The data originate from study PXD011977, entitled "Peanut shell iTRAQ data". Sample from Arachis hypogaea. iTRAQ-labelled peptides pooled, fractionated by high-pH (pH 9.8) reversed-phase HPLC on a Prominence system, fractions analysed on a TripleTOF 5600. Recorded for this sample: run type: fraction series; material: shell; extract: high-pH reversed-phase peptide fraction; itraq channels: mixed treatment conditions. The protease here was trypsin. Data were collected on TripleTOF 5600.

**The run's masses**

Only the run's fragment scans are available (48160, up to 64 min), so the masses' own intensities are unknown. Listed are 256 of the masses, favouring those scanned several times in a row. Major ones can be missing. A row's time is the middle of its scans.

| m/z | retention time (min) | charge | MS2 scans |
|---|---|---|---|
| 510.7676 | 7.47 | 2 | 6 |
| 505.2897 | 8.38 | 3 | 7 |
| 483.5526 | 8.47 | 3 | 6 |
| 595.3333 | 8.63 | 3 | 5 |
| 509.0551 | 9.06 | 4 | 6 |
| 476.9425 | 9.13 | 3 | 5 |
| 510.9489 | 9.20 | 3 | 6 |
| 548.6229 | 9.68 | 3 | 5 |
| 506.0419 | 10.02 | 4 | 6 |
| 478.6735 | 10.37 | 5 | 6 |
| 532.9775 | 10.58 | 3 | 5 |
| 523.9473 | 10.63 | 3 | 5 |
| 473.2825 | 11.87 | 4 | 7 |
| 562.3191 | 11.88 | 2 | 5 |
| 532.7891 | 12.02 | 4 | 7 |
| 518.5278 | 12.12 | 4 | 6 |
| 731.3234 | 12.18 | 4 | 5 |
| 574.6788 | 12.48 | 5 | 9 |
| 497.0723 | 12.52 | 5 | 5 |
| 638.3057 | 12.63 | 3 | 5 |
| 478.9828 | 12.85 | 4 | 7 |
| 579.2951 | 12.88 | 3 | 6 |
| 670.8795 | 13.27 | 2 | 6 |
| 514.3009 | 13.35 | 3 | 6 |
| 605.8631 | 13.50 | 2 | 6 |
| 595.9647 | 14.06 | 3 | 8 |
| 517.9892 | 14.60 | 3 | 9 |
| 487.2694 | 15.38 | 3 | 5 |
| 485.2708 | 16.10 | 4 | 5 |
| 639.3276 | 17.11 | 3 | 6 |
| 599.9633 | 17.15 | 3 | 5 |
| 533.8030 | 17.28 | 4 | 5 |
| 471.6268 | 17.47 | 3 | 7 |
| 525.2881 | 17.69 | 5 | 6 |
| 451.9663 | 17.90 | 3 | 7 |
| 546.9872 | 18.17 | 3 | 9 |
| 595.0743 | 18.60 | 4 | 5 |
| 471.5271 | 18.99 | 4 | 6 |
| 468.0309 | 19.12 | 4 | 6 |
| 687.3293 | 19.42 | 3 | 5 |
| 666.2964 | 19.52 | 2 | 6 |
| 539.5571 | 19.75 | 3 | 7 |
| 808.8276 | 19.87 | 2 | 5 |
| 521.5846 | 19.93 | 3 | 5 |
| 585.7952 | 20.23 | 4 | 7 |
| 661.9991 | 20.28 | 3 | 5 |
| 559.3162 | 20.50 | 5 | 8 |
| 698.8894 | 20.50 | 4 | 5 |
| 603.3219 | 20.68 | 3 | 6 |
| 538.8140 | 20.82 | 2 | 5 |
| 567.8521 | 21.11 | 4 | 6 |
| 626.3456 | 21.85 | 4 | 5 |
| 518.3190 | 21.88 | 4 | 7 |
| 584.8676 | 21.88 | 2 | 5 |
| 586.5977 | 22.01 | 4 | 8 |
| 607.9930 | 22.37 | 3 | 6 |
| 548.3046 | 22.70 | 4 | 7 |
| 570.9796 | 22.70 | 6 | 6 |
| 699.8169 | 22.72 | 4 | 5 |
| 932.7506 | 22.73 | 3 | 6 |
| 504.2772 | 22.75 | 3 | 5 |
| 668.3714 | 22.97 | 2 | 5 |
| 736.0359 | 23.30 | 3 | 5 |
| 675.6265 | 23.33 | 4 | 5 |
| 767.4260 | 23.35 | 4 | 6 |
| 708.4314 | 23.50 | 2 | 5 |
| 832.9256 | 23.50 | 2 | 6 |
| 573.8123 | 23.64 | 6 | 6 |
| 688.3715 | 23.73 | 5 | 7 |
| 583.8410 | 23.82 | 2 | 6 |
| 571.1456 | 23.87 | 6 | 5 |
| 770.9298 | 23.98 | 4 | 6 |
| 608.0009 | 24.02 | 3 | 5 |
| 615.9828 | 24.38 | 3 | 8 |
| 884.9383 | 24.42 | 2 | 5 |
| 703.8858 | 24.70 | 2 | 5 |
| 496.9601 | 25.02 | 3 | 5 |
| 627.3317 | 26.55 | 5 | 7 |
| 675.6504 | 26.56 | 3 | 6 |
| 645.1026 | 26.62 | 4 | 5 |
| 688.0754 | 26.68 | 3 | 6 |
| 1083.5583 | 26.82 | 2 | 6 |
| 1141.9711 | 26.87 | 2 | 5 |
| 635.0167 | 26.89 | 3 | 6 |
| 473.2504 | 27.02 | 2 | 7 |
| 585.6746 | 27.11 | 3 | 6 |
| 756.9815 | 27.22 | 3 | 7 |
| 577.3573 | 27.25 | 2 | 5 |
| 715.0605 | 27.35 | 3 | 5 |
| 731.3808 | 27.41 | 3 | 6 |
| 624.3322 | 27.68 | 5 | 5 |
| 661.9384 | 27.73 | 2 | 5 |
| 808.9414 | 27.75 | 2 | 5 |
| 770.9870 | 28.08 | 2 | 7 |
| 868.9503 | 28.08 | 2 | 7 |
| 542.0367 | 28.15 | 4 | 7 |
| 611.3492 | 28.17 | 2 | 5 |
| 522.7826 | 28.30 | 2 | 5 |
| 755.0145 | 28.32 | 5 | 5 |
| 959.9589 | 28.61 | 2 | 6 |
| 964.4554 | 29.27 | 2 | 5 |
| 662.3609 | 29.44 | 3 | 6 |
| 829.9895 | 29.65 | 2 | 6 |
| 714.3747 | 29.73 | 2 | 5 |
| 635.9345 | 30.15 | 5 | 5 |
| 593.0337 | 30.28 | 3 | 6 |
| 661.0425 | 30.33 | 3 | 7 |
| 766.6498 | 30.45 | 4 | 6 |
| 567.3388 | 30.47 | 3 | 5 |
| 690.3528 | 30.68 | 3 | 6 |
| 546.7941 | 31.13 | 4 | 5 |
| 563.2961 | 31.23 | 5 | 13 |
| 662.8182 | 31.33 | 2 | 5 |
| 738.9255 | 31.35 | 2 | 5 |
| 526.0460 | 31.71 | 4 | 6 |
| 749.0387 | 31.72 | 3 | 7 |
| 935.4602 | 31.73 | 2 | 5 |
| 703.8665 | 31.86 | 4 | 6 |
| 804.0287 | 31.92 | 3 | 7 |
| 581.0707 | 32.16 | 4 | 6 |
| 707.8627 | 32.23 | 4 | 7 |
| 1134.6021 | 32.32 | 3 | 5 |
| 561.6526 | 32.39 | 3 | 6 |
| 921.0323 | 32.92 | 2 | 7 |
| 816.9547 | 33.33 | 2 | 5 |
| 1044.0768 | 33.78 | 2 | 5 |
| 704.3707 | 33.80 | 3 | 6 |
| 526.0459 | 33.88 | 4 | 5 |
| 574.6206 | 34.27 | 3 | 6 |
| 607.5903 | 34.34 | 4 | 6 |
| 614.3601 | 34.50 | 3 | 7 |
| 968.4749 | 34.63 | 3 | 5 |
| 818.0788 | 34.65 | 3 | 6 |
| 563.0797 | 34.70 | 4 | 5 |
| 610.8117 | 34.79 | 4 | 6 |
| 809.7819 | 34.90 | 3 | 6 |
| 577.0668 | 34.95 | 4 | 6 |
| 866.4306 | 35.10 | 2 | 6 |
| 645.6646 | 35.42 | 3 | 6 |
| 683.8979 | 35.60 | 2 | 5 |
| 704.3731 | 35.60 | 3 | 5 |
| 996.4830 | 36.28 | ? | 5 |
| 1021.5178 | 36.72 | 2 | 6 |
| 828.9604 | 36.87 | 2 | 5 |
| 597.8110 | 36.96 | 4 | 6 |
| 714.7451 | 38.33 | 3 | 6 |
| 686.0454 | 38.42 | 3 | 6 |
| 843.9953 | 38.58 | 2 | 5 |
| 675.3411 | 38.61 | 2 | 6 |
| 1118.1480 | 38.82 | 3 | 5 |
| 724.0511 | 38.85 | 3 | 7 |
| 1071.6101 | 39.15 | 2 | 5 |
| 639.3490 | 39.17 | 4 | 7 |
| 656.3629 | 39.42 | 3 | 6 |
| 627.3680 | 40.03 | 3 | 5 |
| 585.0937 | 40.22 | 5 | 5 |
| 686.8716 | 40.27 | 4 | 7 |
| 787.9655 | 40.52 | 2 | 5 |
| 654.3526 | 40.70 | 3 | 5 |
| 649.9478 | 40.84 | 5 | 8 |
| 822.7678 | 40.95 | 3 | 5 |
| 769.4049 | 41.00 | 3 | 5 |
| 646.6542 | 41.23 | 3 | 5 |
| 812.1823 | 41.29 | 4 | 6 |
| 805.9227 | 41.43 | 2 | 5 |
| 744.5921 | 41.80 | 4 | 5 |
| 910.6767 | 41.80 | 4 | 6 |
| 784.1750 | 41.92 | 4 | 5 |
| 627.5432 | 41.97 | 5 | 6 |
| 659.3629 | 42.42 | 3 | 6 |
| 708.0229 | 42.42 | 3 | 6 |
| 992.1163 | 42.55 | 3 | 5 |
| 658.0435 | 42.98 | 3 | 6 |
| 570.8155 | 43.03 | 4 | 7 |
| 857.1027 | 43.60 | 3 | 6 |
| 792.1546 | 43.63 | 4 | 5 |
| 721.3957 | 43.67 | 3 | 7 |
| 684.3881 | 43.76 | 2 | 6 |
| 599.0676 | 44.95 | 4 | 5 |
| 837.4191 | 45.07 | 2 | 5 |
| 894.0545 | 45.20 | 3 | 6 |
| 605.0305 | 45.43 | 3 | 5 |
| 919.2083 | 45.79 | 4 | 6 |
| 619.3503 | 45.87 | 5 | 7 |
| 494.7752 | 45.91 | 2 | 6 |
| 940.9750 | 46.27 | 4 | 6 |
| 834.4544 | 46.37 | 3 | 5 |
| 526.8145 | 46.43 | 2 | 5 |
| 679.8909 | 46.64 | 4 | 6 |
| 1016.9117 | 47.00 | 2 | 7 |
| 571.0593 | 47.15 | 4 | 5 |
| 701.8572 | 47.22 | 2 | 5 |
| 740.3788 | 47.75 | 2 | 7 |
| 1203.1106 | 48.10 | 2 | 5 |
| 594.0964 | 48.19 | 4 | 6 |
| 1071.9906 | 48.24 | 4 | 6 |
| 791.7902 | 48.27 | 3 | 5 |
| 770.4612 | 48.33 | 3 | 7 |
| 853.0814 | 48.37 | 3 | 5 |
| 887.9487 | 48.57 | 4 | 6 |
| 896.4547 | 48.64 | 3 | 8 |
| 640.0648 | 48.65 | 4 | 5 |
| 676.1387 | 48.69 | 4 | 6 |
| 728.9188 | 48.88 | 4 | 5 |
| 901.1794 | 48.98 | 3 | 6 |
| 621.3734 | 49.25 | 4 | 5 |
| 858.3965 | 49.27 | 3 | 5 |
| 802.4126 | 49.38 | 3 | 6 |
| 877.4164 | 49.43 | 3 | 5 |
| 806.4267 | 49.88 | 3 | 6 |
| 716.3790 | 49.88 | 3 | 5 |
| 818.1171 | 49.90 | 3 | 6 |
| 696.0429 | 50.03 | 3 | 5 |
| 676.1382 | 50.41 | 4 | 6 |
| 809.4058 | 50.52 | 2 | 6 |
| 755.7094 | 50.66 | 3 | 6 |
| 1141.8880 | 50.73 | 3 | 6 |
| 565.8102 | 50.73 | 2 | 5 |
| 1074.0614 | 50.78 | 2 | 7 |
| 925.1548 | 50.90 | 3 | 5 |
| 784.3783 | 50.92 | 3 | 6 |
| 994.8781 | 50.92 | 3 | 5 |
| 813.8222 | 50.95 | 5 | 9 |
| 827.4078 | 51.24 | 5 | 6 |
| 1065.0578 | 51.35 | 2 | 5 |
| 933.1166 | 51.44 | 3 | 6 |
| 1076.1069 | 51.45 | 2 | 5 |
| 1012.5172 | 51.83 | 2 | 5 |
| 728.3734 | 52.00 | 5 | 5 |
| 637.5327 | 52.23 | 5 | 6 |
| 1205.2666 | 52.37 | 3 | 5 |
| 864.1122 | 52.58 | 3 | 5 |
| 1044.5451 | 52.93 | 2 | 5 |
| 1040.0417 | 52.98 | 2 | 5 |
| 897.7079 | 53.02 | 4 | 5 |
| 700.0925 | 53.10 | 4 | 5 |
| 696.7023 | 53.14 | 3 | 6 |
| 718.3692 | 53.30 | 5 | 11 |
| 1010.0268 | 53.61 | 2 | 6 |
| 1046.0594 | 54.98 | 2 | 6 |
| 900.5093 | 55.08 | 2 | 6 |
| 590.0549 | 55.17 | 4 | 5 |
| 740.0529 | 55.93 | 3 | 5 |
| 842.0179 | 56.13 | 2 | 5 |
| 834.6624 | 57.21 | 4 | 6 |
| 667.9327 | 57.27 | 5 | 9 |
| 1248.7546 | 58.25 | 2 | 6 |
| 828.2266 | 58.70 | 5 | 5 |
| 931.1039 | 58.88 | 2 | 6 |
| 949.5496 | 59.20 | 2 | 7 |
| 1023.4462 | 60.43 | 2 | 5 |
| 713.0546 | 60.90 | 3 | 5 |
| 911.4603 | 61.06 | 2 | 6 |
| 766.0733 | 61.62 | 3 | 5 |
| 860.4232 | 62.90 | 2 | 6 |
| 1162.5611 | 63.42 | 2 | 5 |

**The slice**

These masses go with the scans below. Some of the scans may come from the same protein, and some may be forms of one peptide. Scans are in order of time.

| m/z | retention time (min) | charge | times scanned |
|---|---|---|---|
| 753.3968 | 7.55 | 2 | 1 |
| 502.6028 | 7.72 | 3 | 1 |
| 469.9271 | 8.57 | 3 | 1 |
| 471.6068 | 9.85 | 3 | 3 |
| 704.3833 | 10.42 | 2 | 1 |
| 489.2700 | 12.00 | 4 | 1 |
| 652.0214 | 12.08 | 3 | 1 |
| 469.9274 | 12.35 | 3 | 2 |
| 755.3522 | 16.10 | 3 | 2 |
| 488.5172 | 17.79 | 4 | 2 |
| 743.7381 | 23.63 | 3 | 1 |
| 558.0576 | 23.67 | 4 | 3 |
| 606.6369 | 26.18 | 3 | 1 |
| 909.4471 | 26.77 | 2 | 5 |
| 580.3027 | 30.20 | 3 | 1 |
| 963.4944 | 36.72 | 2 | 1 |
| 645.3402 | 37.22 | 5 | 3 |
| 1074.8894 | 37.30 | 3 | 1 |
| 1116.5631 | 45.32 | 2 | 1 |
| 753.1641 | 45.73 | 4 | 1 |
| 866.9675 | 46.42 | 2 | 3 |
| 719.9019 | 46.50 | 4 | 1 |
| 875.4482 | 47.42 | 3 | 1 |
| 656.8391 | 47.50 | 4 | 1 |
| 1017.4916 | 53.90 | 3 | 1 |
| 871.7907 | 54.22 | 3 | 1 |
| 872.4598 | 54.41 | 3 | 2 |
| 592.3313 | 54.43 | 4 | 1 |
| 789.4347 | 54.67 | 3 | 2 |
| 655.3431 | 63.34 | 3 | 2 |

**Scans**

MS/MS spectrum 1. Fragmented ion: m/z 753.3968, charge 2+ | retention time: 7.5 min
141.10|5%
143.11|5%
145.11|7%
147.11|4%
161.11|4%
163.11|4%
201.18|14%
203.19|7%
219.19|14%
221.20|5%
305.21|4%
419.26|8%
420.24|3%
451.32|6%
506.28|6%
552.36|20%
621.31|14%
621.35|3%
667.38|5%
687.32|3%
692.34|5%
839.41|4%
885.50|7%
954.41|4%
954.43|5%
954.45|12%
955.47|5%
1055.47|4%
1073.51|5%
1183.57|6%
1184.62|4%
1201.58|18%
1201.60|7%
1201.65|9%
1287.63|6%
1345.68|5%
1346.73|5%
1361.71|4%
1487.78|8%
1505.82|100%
Peptide matches:
- (itraq8)-NSDAFDTK(itraq8) | 99%
Source protein: Tyrosinase copper-binding domain-containing protein (Ahy_A03g010959, A0A445DP80)
Fragment annotation:
305.21 whole tag
419.26 b1
451.32 y1
506.28 b2
552.36 y2
621.31 b3
667.38 y3
692.34 b4
839.41 b5
885.50 y5
954.45 b6
1055.47 b7

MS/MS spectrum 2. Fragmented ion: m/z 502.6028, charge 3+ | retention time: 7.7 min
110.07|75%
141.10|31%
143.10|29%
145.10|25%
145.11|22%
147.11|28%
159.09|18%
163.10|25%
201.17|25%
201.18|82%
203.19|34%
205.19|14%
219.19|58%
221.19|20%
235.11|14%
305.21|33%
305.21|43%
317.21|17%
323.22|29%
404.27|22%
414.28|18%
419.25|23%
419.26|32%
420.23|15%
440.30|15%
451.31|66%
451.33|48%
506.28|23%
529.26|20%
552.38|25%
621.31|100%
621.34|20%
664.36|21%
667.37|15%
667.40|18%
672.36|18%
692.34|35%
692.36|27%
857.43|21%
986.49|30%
Same neutral mass as scan 1, at another charge and at about the same time. Shared peaks include that scan's b1, b2, b3 and y1.
Peptide matches:
- (itraq8)-NSDAFDTK(itraq8) | 99%
Source protein: Tyrosinase copper-binding domain-containing protein (Ahy_A03g010959, A0A445DP80)
Fragment annotation:
419.25 b1
451.33 y1
506.28 b2
552.38 y2
621.31 b3
667.40 y3
692.36 b4

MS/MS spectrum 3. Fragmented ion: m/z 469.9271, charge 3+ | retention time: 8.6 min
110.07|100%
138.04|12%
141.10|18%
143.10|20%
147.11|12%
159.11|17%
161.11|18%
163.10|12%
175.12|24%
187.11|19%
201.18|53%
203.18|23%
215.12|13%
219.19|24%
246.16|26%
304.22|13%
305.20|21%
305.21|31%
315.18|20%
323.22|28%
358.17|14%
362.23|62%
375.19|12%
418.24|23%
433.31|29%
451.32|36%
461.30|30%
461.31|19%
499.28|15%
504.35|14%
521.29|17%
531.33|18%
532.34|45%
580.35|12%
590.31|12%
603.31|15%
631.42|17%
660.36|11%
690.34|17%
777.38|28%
Peptide matches:
- (itraq8)-GVAVSSVEEAR | 99%
Source protein: Succinate--CoA ligase [ADP-forming] subunit beta, mitochondrial (Ahy_A02g009260, A0A445EGP6)
Fragment annotation:
175.12 y1
305.21 whole tag
358.17 y3-NH3
362.23 b1
433.31 a2
461.30 b2
504.35 a3
532.34 b3
603.31 y5
690.34 y6
777.38 y7

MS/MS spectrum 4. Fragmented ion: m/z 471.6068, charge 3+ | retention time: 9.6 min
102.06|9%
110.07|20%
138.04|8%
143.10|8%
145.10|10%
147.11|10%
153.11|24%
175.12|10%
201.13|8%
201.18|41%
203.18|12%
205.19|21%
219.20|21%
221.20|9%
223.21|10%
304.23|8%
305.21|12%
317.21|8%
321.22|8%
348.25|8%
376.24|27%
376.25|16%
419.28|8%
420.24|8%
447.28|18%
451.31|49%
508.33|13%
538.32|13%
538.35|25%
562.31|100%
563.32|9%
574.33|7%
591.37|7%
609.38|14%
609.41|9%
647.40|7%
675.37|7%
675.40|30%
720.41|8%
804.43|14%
Peptide matches:
- (itraq8)-AADLEASK(itraq8) | 99%
Source protein: EF-hand domain-containing protein (Ahy_A01g003983, A0A445EUE7)
Fragment annotation:
102.06 imm. E
305.21 whole tag
348.25 a1
419.28 a2
447.28 b2
451.31 y1
538.35 y2
562.31 b3
591.37 y3-H2O
609.38 y3
647.40 a4
675.40 b4
720.41 y4-H2O
804.43 b5

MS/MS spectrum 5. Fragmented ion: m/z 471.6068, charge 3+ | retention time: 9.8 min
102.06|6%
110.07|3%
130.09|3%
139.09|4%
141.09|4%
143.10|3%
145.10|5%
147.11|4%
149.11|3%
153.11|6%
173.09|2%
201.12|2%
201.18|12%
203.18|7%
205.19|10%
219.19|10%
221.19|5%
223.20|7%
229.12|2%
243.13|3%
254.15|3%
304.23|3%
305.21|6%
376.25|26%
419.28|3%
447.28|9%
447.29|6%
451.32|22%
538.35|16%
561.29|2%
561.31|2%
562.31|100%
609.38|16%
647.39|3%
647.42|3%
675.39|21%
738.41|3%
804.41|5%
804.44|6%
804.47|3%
The same precursor as scan 4 and at about the same time. Shared peaks include scan 4's b3, b4, b5, y1, y2 and y3.
Peptide matches:
- (itraq8)-AADLEASK(itraq8) | 99%
Source protein: EF-hand domain-containing protein (Ahy_A01g003983, A0A445EUE7)
Fragment annotation:
102.06 imm. E
243.13 int(LE)
305.21 whole tag
376.25 b1
447.29 b2
451.32 y1
538.35 y2
562.31 b3
609.38 y3
675.39 b4
804.44 b5

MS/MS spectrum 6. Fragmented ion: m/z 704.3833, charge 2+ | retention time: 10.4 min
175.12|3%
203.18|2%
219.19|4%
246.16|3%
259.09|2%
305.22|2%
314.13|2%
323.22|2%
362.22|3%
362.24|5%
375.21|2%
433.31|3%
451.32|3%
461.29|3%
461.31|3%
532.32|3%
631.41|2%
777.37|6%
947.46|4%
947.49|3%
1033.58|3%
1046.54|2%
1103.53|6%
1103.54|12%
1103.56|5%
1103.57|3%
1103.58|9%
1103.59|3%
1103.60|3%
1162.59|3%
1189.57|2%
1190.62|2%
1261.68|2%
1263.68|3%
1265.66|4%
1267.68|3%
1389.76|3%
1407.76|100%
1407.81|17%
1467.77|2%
Same neutral mass as scan 3, at another charge, but 2 min later. Recurring here: scan 3's b1, y1 and y7.
Peptide matches:
- (itraq8)-GVAVSSVEEAR | 90%
Source protein: Succinate--CoA ligase [ADP-forming] subunit beta, mitochondrial (Ahy_A02g009260, A0A445EGP6)
Fragment annotation:
175.12 y1
362.24 b1
433.31 a2
631.41 b4
777.37 y7
947.49 y9
1033.58 b8
1046.54 y10

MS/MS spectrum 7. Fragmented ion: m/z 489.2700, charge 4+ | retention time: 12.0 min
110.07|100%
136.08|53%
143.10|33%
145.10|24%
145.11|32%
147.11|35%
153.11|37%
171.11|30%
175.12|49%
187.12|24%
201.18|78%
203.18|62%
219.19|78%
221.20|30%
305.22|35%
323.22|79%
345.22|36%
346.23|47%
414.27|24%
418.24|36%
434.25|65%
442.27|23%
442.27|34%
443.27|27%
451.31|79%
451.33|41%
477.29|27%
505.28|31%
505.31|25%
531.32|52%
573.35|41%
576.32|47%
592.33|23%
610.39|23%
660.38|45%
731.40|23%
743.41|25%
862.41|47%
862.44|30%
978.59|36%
Peptide matches:
- (itraq8)-EAANDGVAVDVSAK(itraq8) | 90%
Source protein: Cytochrome P450 (Ahy_A03g011933, A0A445DS51)
Fragment annotation:
434.25 b1
451.31 y1
477.29 a2
576.32 b3
862.41 b6

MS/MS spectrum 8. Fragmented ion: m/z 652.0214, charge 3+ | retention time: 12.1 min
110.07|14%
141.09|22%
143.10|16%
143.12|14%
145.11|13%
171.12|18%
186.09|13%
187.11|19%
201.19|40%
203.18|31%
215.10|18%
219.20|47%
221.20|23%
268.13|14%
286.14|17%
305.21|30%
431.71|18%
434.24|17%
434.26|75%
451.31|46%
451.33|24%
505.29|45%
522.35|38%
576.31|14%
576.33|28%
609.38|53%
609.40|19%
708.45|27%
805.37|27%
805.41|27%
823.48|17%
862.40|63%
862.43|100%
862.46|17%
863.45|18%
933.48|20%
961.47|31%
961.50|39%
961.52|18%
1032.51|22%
The same neutral mass as scan 7, in a different charge state and at about the same time. Recurring here: scan 7's b1, b3, b6 and y1.
Peptide matches:
- (itraq8)-EAANDGVAVDVSAK(itraq8) | 99%
Source protein: Cytochrome P450 (Ahy_A03g011933, A0A445DS51)
Fragment annotation:
187.11 int(VS)
305.21 whole tag
434.26 b1
451.31 y1
505.29 b2
522.35 y2
576.33 b3
609.38 y3
708.45 y4
805.41 b5
823.48 y5
862.43 b6
961.50 b7
1032.51 b8

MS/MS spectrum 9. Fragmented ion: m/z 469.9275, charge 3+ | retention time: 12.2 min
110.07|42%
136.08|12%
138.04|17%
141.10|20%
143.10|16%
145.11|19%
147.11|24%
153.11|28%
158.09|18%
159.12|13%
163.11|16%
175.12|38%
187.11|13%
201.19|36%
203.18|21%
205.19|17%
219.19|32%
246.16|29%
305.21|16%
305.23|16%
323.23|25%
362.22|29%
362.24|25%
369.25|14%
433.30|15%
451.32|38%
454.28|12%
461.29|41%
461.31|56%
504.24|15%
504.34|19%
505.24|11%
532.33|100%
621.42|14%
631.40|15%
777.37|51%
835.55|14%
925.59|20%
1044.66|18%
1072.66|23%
The same precursor as scan 3, but 4 min later. Recurring here: that scan's b1, b2, b3, y1 and y7.
Peptide matches:
- (itraq8)-GVAVSSVEEAR | 99%
Source protein: Succinate--CoA ligase [ADP-forming] subunit beta, mitochondrial (Ahy_A02g009260, A0A445EGP6)
Fragment annotation:
158.09 y1-NH3
175.12 y1
246.16 y2
362.24 b1
461.31 b2
504.24 y4
504.34 a3
532.33 b3
631.40 b4
777.37 y7

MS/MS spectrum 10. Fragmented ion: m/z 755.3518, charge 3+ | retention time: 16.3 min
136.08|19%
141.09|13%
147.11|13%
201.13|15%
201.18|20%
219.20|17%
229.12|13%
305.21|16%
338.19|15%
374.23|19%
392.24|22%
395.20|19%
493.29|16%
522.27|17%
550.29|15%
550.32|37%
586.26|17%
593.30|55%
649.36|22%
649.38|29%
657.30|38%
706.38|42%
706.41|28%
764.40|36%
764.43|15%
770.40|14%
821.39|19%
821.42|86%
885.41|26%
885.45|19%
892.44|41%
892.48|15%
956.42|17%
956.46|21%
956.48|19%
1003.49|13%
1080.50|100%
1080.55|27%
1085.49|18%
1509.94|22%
Peptide matches:
- (itraq8)-STGVDGSGDVEAN(deam)LATM(ox)YR | 90%
Source protein: Tyrosinase copper-binding domain-containing protein (Ahy_A03g010959, A0A445DP80)
Fragment annotation:
136.08 imm. Y
229.12 int(VE)
338.19 y2
392.24 b1
493.29 b2
522.27 y4-CH4SO
550.32 b3
586.26 y4
593.30 y5-CH4SO
649.38 b4
657.30 y5
706.38 y6-CH4SO
764.40 b5
770.40 y6
821.42 b6
885.41 y7
892.44 y8-CH4SO
956.46 y8
1080.50 b9
1085.49 y9

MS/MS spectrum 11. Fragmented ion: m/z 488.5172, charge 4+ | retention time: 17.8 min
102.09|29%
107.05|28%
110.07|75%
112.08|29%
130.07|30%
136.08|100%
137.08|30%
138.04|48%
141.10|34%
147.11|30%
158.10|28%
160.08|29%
Peptide matches:
- (itraq8)-RPVFC(cam)HGQLYVALS | 60%
Source protein: ATP-dependent DNA helicase (Ahy_B10g101254, A0A444WZ44), if the peptide is right
Fragment annotation:
110.07 imm. H
136.08 imm. Y

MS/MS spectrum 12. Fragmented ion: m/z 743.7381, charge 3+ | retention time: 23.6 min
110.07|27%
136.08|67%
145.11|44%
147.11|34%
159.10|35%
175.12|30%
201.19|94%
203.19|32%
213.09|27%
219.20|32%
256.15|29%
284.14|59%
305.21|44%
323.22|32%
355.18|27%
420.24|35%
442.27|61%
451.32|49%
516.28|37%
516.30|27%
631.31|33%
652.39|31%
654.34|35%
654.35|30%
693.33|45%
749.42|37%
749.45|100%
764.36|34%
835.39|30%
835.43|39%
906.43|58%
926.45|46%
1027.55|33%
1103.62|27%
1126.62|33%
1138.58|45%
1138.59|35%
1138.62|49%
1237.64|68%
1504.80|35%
Peptide matches:
- (itraq8)-HPDPYIVPWAPGGSK(itraq8) | 99%
Source protein: NADH dehydrogenase [ubiquinone] 1 beta subcomplex subunit 9 (Ahy_B03g068033, A0A445A8E8)
Fragment annotation:
136.08 imm. Y
305.21 whole tag
442.27 b1
451.32 y1
652.39 y4
654.35 b3
749.45 y5
1027.55 b6
1103.62 y8
1126.62 b7

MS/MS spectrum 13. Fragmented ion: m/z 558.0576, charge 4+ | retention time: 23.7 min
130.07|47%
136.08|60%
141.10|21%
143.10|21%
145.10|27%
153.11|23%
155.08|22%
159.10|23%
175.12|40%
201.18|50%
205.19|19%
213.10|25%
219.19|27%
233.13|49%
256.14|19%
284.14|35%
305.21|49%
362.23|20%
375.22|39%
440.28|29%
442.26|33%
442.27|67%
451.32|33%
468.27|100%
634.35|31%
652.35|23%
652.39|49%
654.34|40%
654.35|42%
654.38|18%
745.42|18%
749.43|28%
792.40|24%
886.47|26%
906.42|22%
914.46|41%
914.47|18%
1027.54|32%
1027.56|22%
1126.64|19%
Same neutral mass as scan 12, in a different charge state and at about the same time. Shared peaks include scan 12's b1, b3, b6, b7, y1, y4 and y5.
Peptide matches:
- (itraq8)-HPDPYIVPWAPGGSK(itraq8) | 99%
Source protein: NADH dehydrogenase [ubiquinone] 1 beta subcomplex subunit 9 (Ahy_B03g068033, A0A445A8E8)
Fragment annotation:
136.08 imm. Y
305.21 whole tag
375.22 y5^2
442.27 b1
451.32 y1
652.39 y4
654.35 b3
749.43 y5
886.47 a5
914.47 b5
1027.56 b6
1126.64 b7

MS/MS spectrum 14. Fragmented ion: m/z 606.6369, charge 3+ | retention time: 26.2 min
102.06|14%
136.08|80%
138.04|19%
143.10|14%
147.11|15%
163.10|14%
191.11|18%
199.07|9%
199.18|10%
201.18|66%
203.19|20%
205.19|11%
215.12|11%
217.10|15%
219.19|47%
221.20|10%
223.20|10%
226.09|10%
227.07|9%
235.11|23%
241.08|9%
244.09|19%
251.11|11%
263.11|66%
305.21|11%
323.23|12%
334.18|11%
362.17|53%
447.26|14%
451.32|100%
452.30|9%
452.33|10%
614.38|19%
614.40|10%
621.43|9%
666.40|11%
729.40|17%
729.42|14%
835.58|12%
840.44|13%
Peptide matches:
- FDVLINEEEDYK(itraq8) | 70%
Source protein: Tyrosinase copper-binding domain-containing protein (Ahy_A03g010959, A0A445DP80), if the peptide is right
Fragment annotation:
235.11 a2
263.11 b2
305.21 whole tag
334.18 a3
362.17 b3
451.32 y1
614.38 y2
729.40 y3
840.44 y4-H2O

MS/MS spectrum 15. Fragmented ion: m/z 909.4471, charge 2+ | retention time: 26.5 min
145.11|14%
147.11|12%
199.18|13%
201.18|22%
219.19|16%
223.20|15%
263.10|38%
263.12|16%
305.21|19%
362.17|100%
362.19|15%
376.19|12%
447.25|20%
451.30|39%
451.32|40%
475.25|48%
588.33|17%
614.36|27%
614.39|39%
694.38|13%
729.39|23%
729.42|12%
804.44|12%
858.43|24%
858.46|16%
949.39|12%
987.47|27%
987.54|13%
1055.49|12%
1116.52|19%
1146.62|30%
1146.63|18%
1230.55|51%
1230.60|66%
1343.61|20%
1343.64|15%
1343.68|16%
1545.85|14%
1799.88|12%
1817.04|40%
Peptide matches:
- FDVLINEEEDYK(itraq8) | 99%
Source protein: Tyrosinase copper-binding domain-containing protein (Ahy_A03g010959, A0A445DP80)
Fragment annotation:
263.10 b2
305.21 whole tag
362.17 b3
451.32 y1
475.25 b4
614.39 y2
858.46 y4
1116.52 y6
1230.60 y7
1343.68 y8

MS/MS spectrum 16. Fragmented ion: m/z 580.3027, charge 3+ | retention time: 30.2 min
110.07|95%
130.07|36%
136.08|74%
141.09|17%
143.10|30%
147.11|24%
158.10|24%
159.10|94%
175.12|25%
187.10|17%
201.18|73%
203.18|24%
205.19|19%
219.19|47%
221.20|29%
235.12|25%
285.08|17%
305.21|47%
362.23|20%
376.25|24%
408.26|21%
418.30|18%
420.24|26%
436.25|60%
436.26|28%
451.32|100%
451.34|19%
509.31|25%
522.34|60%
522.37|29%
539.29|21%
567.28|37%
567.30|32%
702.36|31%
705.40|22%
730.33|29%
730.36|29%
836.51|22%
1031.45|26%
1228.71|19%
Peptide matches:
- (itraq8)-MMYWDSVAK(itraq8) | 98%
Source protein: Protein-lysine N-methyltransferase Ahy_B04g071885 (Ahy_B04g071885, A0A444ZLW1)
Fragment annotation:
305.21 whole tag
408.26 a1
436.25 b1
451.32 y1
539.29 a2
567.30 b2
702.36 a3
730.36 b3
1031.45 b5

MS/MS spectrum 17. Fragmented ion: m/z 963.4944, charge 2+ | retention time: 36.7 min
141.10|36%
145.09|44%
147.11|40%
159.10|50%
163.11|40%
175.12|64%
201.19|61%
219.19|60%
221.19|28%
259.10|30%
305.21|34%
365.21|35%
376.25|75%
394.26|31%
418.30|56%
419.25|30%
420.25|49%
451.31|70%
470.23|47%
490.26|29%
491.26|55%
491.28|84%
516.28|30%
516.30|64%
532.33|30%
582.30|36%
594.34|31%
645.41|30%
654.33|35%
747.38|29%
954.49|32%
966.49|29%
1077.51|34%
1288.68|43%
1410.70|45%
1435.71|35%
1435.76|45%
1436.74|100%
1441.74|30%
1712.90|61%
Peptide matches:
- (itraq8)-AN(deam)FLVATSWDNQVR | 70%
Source protein: Protein RAE1 (Ahy_B09g094649, A0A444XBW7), if the peptide is right
Fragment annotation:
175.12 y1
376.25 b1
491.28 b2
516.30 y4
954.49 parent-H2O^2
1288.68 y11
1410.70 b10
1435.71 y12

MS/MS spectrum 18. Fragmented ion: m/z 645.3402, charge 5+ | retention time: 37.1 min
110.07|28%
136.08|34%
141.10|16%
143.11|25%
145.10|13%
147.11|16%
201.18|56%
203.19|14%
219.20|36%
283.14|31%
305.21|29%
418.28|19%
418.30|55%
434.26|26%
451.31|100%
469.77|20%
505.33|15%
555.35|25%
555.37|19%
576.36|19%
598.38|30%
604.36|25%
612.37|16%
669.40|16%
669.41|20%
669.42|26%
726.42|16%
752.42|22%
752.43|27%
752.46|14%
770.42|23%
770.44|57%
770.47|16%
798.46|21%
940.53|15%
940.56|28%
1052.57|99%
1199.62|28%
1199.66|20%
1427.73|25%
Peptide matches:
- (itraq8)-LHGGTPANFLDVGGNASEGQVVEAFK(itraq8) | 99%
Source protein: Succinate--CoA ligase [ADP-forming] subunit beta, mitochondrial (Ahy_A02g009260, A0A445EGP6)
Fragment annotation:
110.07 imm. H
418.30 b1
434.26 b6^2
451.31 y1
469.77 b7^2
555.35 b2
598.38 y2
612.37 b3
669.40 b4
669.42 y3
752.43 b5-H2O
770.44 b5
798.46 y4
1052.57 b8
1199.66 b9
1427.73 b11

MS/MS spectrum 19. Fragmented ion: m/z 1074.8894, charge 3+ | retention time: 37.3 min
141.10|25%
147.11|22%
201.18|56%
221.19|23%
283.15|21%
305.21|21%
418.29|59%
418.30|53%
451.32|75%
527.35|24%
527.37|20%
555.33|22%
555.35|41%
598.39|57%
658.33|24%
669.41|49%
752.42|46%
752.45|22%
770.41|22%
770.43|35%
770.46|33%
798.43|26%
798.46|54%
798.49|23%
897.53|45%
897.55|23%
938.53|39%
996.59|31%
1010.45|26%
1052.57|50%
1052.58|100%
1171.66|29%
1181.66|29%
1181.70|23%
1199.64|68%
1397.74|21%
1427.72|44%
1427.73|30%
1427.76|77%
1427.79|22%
Same neutral mass as scan 18, in a different charge state and at about the same time. Shared peaks include scan 18's b2, b4, b5, b8, b9, y1, y2 and y4.
Peptide matches:
- (itraq8)-LHGGTPANFLDVGGNASEGQVVEAFK(itraq8) | 99%
Source protein: Succinate--CoA ligase [ADP-forming] subunit beta, mitochondrial (Ahy_A02g009260, A0A445EGP6)
Fragment annotation:
305.21 whole tag
418.30 b1
451.32 y1
527.35 a2
555.35 b2
598.39 y2
669.41 b4
752.45 b5-H2O
770.43 b5
798.46 y4
897.53 y5
938.53 b7
996.59 y6
1052.58 b8
1181.70 y8
1199.64 b9
1397.74 y10
1427.76 b11

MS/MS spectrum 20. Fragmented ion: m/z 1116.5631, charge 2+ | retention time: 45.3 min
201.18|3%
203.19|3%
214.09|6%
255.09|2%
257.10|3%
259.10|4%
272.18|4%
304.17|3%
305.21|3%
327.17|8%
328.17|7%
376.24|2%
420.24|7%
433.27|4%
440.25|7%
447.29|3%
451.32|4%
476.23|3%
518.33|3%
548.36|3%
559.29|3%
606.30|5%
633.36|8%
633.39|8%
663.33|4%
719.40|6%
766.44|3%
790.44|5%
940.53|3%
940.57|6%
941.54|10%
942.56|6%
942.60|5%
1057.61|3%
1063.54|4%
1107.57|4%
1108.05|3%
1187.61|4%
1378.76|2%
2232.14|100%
Peptide matches:
- (itraq8)-DWLASYETLTN(deam)YVVPR | 30%
- (itraq8)-DWLASYETLTNYVVPR isolated at M+1 | 10%
Source protein: V-type proton ATPase subunit C (Ahy_A06g029519, A0A445CTJ8), if the peptide is right
Fragment annotation under the best match:
272.18 y2
305.21 whole tag
420.24 b1
719.40 b3
790.44 b4
1107.57 parent-H2O^2
1108.05 parent-NH3^2
2232.14 parent

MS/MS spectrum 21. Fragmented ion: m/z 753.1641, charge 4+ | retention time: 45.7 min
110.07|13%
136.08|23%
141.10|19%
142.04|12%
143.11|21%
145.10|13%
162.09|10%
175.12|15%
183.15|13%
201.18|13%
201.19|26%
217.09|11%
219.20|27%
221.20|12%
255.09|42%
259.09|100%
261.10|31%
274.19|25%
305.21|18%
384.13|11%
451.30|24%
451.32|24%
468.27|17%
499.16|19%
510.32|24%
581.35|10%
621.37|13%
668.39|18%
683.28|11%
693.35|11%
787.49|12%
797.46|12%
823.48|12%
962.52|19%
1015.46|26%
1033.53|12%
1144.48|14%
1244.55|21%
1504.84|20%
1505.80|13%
Peptide matches:
- (itraq8)-YLSFFLEDDAELEHIK(itraq8)K(itraq8) | 90%
Source protein: Tryptophan--tRNA ligase, cytoplasmic (Ahy_B09g095196, A0A444XDK3)
Fragment annotation:
136.08 imm. Y
305.21 whole tag
451.32 y1
468.27 b1
581.35 b2
668.39 b3
797.46 b4-H2O
962.52 b5

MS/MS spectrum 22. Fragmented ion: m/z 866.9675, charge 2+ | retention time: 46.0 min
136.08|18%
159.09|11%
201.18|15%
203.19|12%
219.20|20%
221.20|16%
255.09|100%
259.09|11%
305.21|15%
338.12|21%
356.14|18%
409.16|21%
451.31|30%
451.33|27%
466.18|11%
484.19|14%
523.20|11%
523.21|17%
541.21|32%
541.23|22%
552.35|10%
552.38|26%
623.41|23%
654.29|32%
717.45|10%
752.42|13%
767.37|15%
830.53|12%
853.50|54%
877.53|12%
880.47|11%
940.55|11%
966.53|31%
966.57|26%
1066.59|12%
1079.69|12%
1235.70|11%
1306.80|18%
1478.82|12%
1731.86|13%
Peptide matches: not identified

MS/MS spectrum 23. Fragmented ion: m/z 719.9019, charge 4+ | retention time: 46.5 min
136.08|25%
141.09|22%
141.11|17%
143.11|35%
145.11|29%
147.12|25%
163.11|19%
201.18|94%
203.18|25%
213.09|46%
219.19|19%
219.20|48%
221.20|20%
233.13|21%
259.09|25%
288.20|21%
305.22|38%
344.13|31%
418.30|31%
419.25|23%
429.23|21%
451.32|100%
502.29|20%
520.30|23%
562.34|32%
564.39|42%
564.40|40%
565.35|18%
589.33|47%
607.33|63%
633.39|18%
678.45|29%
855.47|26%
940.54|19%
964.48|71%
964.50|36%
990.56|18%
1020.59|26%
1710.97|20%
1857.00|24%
Peptide matches:
- (itraq8)-GGTSIEDLAEK(itraq8)FPDMIIK(itraq8) | 90%
Source protein: Succinate--CoA ligase [ADP-forming] subunit beta, mitochondrial (Ahy_A02g009260, A0A445EGP6)
Fragment annotation:
419.25 b2
451.32 y1
502.29 b3-H2O
520.30 b3
607.33 b4
855.47 b11^2
964.48 b7
1020.59 y6
1710.97 y9-H2O
1857.00 b12

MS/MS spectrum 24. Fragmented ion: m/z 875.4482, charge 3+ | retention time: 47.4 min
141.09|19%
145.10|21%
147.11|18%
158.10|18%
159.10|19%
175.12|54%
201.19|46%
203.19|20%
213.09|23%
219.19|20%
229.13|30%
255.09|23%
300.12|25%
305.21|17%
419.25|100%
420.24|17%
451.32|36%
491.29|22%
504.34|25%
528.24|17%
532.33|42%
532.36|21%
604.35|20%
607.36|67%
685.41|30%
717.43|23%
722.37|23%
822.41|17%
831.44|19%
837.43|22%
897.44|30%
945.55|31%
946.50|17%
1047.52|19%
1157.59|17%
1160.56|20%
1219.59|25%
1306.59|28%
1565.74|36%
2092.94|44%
Peptide matches:
- (itraq8)-NLPSDIDEISGWRDDLFTAR | 90%
Source protein: Importin N-terminal domain-containing protein (Ahy_B03g065670, A0A445A258)
Fragment annotation:
175.12 y1
229.13 y2-NH3
305.21 whole tag
419.25 b1
504.34 a2
532.33 b2
607.36 y5
722.37 y6
831.44 b5
897.44 y15^2
1219.59 y10-NH3
1306.59 y11-NH3
1565.74 y13
2092.94 y18

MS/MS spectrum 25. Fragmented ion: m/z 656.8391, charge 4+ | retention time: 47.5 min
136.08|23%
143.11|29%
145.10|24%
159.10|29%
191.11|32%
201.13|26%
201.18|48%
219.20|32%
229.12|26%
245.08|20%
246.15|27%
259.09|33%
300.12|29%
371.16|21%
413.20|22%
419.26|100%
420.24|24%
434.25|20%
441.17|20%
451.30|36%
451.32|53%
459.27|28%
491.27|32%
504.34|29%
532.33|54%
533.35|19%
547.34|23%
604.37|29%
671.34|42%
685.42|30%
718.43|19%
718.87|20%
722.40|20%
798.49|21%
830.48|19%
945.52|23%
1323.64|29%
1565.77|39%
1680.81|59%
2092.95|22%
The same neutral mass as scan 24, at another charge and at about the same time. Recurring here: scan 24's b1, b2 and y13.
Peptide matches:
- (itraq8)-NLPSDIDEISGWRDDLFTAR | 80%
Source protein: Importin N-terminal domain-containing protein (Ahy_B03g065670, A0A445A258), if the peptide is right
Fragment annotation:
413.20 int(LPSD)
419.26 b1
504.34 a2
532.33 b2
718.87 y12^2
1323.64 y11
1565.77 y13
1680.81 y14

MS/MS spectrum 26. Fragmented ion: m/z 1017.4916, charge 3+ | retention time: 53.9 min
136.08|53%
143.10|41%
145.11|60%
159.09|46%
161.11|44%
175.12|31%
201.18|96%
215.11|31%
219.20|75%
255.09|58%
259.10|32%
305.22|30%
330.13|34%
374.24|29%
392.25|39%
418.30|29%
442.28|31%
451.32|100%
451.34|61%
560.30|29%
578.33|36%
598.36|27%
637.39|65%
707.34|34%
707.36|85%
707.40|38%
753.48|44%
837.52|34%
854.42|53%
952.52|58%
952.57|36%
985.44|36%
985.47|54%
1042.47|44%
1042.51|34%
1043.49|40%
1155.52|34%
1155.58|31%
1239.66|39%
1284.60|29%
Peptide matches:
- (itraq8)-SWEFMGLEQNGEVTWN(deam)SIWK(itraq8) | 95%
Source protein: Subtilisin-like protease SBT5.3 (Ahy_A04g021562, A0A445DKS8)
Fragment annotation:
159.09 imm. W
392.25 b1
451.32 y1
578.33 b2
637.39 y2
707.36 b3
837.52 y4
854.42 b4
952.52 y5
985.47 b5
1042.51 b6
1155.58 b7
1239.66 y7

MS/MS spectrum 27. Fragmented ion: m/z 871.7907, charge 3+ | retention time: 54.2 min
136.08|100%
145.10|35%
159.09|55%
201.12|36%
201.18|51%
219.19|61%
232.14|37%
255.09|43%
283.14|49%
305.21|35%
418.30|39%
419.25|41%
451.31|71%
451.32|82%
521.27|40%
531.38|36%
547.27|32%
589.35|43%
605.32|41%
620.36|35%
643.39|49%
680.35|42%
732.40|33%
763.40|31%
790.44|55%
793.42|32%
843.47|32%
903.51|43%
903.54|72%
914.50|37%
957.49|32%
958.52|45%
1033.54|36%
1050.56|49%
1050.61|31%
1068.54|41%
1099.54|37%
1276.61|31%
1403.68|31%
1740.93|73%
Peptide matches:
- (itraq8)-LAAGEPDFDTPAPIAEAGINAIR | 60%
Source protein: Bifunctional aspartate aminotransferase and glutamate/aspartate-prephenate aminotransferase (Ahy_B03g063441, A0A444ZXS5), if the peptide is right
Fragment annotation:
418.30 b1
643.39 y6
843.47 y8
914.50 y9
958.52 b7

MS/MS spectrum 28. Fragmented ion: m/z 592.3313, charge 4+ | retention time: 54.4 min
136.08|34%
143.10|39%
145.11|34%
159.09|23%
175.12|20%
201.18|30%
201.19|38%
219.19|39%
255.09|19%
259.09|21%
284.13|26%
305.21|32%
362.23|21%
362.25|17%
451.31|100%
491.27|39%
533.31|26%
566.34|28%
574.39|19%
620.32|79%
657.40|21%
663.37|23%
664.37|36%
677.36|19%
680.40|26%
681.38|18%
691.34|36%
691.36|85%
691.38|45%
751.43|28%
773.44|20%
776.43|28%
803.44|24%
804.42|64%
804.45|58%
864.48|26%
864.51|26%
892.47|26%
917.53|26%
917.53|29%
Peptide matches:
- (itraq8)-GEEALLAGAVGMVLANDK(itraq8) | 99%
Source protein: Subtilisin-like protease SBT5.3 (Ahy_A04g021562, A0A445DKS8)
Fragment annotation:
259.09 int(EE)
362.23 b1
451.31 y1
491.27 b2
566.34 y2
620.32 b3
663.37 y3-NH3
680.40 y3
681.38 y11-NH3^2
691.36 b4
751.43 y4
773.44 y13-NH3^2
804.45 b5
864.51 y5
917.53 b6

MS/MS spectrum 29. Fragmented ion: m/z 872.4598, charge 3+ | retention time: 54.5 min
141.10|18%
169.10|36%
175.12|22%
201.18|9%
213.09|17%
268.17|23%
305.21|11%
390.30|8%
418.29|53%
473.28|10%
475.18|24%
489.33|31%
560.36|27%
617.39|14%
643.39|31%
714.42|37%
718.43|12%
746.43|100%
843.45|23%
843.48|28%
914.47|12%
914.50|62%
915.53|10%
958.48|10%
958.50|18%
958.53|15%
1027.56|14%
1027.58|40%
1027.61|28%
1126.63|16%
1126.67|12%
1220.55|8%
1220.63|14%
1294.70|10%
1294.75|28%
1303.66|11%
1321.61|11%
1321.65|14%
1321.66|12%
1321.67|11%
Peptide matches:
- (itraq8)-LAAGEPDFDTPAPIAEAGINAIR isolated at M+2 | 99%
Source protein: Bifunctional aspartate aminotransferase and glutamate/aspartate-prephenate aminotransferase (Ahy_B03g063441, A0A444ZXS5)
Fragment annotation:
175.12 y1
390.30 a1
418.29 b1
473.28 y4
475.18 int(PDFD)
489.33 b2
560.36 b3
617.39 b4
643.39 y6
714.42 y7
746.43 b5
843.48 b6
914.50 y9
958.50 b7
1027.58 y10
1220.63 b9
1303.66 b10-H2O
1321.66 b10

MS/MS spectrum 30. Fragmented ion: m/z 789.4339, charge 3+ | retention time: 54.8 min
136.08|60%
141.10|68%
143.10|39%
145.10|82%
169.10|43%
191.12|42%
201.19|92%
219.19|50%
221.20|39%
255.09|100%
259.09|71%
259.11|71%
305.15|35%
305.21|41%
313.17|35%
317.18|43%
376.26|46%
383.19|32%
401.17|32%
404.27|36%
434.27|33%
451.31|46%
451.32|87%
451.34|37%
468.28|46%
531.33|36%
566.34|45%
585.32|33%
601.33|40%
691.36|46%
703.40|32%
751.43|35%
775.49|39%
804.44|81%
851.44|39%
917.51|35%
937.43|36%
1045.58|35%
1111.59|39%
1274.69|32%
Same neutral mass as scan 28, in a different charge state and at about the same time. Shared peaks include that scan's b4, b5, b6, y1, y2 and y4.
Peptide matches:
- (itraq8)-GEEALLAGAVGMVLANDK(itraq8) | 90%
Source protein: Subtilisin-like protease SBT5.3 (Ahy_A04g021562, A0A445DKS8)
Fragment annotation:
451.32 y1
566.34 y2
691.36 b4
751.43 y4
804.44 b5
917.51 b6
1045.58 b8

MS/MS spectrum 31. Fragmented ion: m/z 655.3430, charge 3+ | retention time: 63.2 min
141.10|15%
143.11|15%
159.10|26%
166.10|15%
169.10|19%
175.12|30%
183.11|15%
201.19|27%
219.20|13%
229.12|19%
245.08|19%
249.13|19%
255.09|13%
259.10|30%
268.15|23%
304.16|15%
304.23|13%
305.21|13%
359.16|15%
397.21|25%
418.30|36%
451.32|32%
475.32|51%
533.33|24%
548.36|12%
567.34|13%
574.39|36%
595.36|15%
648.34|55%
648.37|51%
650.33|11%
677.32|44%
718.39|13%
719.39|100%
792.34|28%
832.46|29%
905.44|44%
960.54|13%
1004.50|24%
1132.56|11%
Peptide matches:
- (itraq8)-IDDALQVLDEMLER | 99%
Source protein: Pentacotripeptide-repeat region of PRORP domain-containing protein (Ahy_A02g009855, A0A445EI89)
Fragment annotation:
175.12 y1
245.08 int(DE)
304.16 y2
305.21 whole tag
418.30 b1
533.33 b2
648.34 b3
650.33 y11-NH3^2
677.32 y5
719.39 b4
792.34 y6
832.46 b5
905.44 y7
960.54 b6
1004.50 y8
1132.56 y9

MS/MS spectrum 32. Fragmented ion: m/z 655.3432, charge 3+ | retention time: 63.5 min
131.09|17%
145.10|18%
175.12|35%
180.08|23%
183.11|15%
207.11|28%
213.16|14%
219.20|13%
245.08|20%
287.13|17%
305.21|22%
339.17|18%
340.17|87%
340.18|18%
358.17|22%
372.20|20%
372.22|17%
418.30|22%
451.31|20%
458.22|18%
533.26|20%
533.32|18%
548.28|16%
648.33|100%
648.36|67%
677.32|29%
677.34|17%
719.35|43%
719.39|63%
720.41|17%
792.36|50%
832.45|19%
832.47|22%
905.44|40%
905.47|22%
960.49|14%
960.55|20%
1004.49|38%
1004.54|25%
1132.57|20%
Same precursor as scan 31 and at about the same time. Recurring here: scan 31's b5, b6, y1, y5, y6, y7, y8 and y9.
Peptide matches:
- (itraq8)-IDDALQVLDEMLER | 99%
Source protein: Pentacotripeptide-repeat region of PRORP domain-containing protein (Ahy_A02g009855, A0A445EI89)
Fragment annotation:
175.12 y1
287.13 y2-NH3
305.21 whole tag
418.30 b1
533.32 b2
548.28 y4
648.36 b3
677.32 y5
719.39 b4
792.36 y6
832.47 b5
905.44 y7
960.55 b6
1004.49 y8
1132.57 y9

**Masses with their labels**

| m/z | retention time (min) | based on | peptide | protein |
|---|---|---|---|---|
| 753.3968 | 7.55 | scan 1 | (itraq8)-NSDAFDTK(itraq8) | Tyrosinase copper-binding domain-containing protein (A0A445DP80) |
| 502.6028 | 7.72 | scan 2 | (itraq8)-NSDAFDTK(itraq8) | Tyrosinase copper-binding domain-containing protein (A0A445DP80) |
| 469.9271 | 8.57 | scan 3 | (itraq8)-GVAVSSVEEAR | Succinate--CoA ligase [ADP-forming] subunit beta, mitochondrial (A0A445EGP6) |
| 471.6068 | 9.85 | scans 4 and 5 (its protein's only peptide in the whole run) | (itraq8)-AADLEASK(itraq8) | EF-hand domain-containing protein (A0A445EUE7) (rests on one peptide) |
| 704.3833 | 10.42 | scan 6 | (itraq8)-GVAVSSVEEAR | Succinate--CoA ligase [ADP-forming] subunit beta, mitochondrial (A0A445EGP6) |
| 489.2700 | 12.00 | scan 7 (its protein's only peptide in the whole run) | (itraq8)-EAANDGVAVDVSAK(itraq8) | Cytochrome P450 (A0A445DS51) (rests on one peptide) |
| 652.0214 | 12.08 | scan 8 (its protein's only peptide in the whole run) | (itraq8)-EAANDGVAVDVSAK(itraq8) | Cytochrome P450 (A0A445DS51) (rests on one peptide) |
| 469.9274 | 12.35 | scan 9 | (itraq8)-GVAVSSVEEAR | Succinate--CoA ligase [ADP-forming] subunit beta, mitochondrial (A0A445EGP6) |
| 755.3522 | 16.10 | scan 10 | (itraq8)-STGVDGSGDVEAN(deam)LATM(ox)YR | Tyrosinase copper-binding domain-containing protein (A0A445DP80) |
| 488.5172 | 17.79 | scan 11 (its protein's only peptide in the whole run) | (itraq8)-RPVFC(cam)HGQLYVALS (uncertain) | ATP-dependent DNA helicase (A0A444WZ44), if the peptide is right (rests on one peptide) |
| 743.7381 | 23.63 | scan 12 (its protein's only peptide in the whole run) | (itraq8)-HPDPYIVPWAPGGSK(itraq8) | NADH dehydrogenase [ubiquinone] 1 beta subcomplex subunit 9 (A0A445A8E8) (rests on one peptide) |
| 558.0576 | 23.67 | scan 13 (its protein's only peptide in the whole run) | (itraq8)-HPDPYIVPWAPGGSK(itraq8) | NADH dehydrogenase [ubiquinone] 1 beta subcomplex subunit 9 (A0A445A8E8) (rests on one peptide) |
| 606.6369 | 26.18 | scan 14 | FDVLINEEEDYK(itraq8) (uncertain) | Tyrosinase copper-binding domain-containing protein (A0A445DP80), if the peptide is right |
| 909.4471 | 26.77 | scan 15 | FDVLINEEEDYK(itraq8) | Tyrosinase copper-binding domain-containing protein (A0A445DP80) |
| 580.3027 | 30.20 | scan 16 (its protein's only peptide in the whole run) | (itraq8)-MMYWDSVAK(itraq8) | Protein-lysine N-methyltransferase Ahy_B04g071885 (A0A444ZLW1) (rests on one peptide) |
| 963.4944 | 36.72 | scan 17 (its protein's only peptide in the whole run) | (itraq8)-AN(deam)FLVATSWDNQVR (uncertain) | Protein RAE1 (A0A444XBW7), if the peptide is right (rests on one peptide) |
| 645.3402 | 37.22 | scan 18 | (itraq8)-LHGGTPANFLDVGGNASEGQVVEAFK(itraq8) | Succinate--CoA ligase [ADP-forming] subunit beta, mitochondrial (A0A445EGP6) |
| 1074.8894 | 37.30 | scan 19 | (itraq8)-LHGGTPANFLDVGGNASEGQVVEAFK(itraq8) | Succinate--CoA ligase [ADP-forming] subunit beta, mitochondrial (A0A445EGP6) |
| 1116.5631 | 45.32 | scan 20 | (itraq8)-DWLASYETLTN(deam)YVVPR (only a guess) | V-type proton ATPase subunit C (A0A445CTJ8), if the peptide is right |
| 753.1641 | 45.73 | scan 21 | (itraq8)-YLSFFLEDDAELEHIK(itraq8)K(itraq8) | Tryptophan--tRNA ligase, cytoplasmic (A0A444XDK3) |
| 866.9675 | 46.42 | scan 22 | unlabelled | - |
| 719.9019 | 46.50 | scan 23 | (itraq8)-GGTSIEDLAEK(itraq8)FPDMIIK(itraq8) | Succinate--CoA ligase [ADP-forming] subunit beta, mitochondrial (A0A445EGP6) |
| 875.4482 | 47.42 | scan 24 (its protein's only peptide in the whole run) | (itraq8)-NLPSDIDEISGWRDDLFTAR | Importin N-terminal domain-containing protein (A0A445A258) (rests on one peptide) |
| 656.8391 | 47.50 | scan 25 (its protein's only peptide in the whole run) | (itraq8)-NLPSDIDEISGWRDDLFTAR (uncertain) | Importin N-terminal domain-containing protein (A0A445A258), if the peptide is right (rests on one peptide) |
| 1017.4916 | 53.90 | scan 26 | (itraq8)-SWEFMGLEQNGEVTWN(deam)SIWK(itraq8) | Subtilisin-like protease SBT5.3 (A0A445DKS8) |
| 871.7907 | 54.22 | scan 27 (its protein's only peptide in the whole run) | (itraq8)-LAAGEPDFDTPAPIAEAGINAIR (uncertain) | Bifunctional aspartate aminotransferase and glutamate/aspartate-prephenate aminotransferase (A0A444ZXS5), if the peptide is right (rests on one peptide) |
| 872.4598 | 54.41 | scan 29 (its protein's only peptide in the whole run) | (itraq8)-LAAGEPDFDTPAPIAEAGINAIR isolated at M+2 | Bifunctional aspartate aminotransferase and glutamate/aspartate-prephenate aminotransferase (A0A444ZXS5) (rests on one peptide) |
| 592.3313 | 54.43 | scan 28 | (itraq8)-GEEALLAGAVGMVLANDK(itraq8) | Subtilisin-like protease SBT5.3 (A0A445DKS8) |
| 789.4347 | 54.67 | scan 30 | (itraq8)-GEEALLAGAVGMVLANDK(itraq8) | Subtilisin-like protease SBT5.3 (A0A445DKS8) |
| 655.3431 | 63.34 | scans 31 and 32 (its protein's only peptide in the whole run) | (itraq8)-IDDALQVLDEMLER | Pentacotripeptide-repeat region of PRORP domain-containing protein (A0A445EI89) (rests on one peptide) |

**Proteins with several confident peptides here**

- Scans 1, 2, 10 and 15: 3 peptides of Tyrosinase copper-binding domain-containing protein (Ahy_A03g010959, A0A445DP80). These scans cover residues 264-282, 396-403 and 486-497 of its 573 residues. Scan 14 may belong here too.
- Scans 3, 6, 9, 18, 19 and 23: 3 peptides of Succinate--CoA ligase [ADP-forming] subunit beta, mitochondrial (Ahy_A02g009260, A0A445EGP6). These scans cover residues 49-59, 164-181 and 313-338 of its 421 residues.
- Scans 26, 28 and 30: 2 peptides of Subtilisin-like protease SBT5.3 (Ahy_A04g021562, A0A445DKS8). These scans cover residues 114-133 and 427-444 of its 767 residues.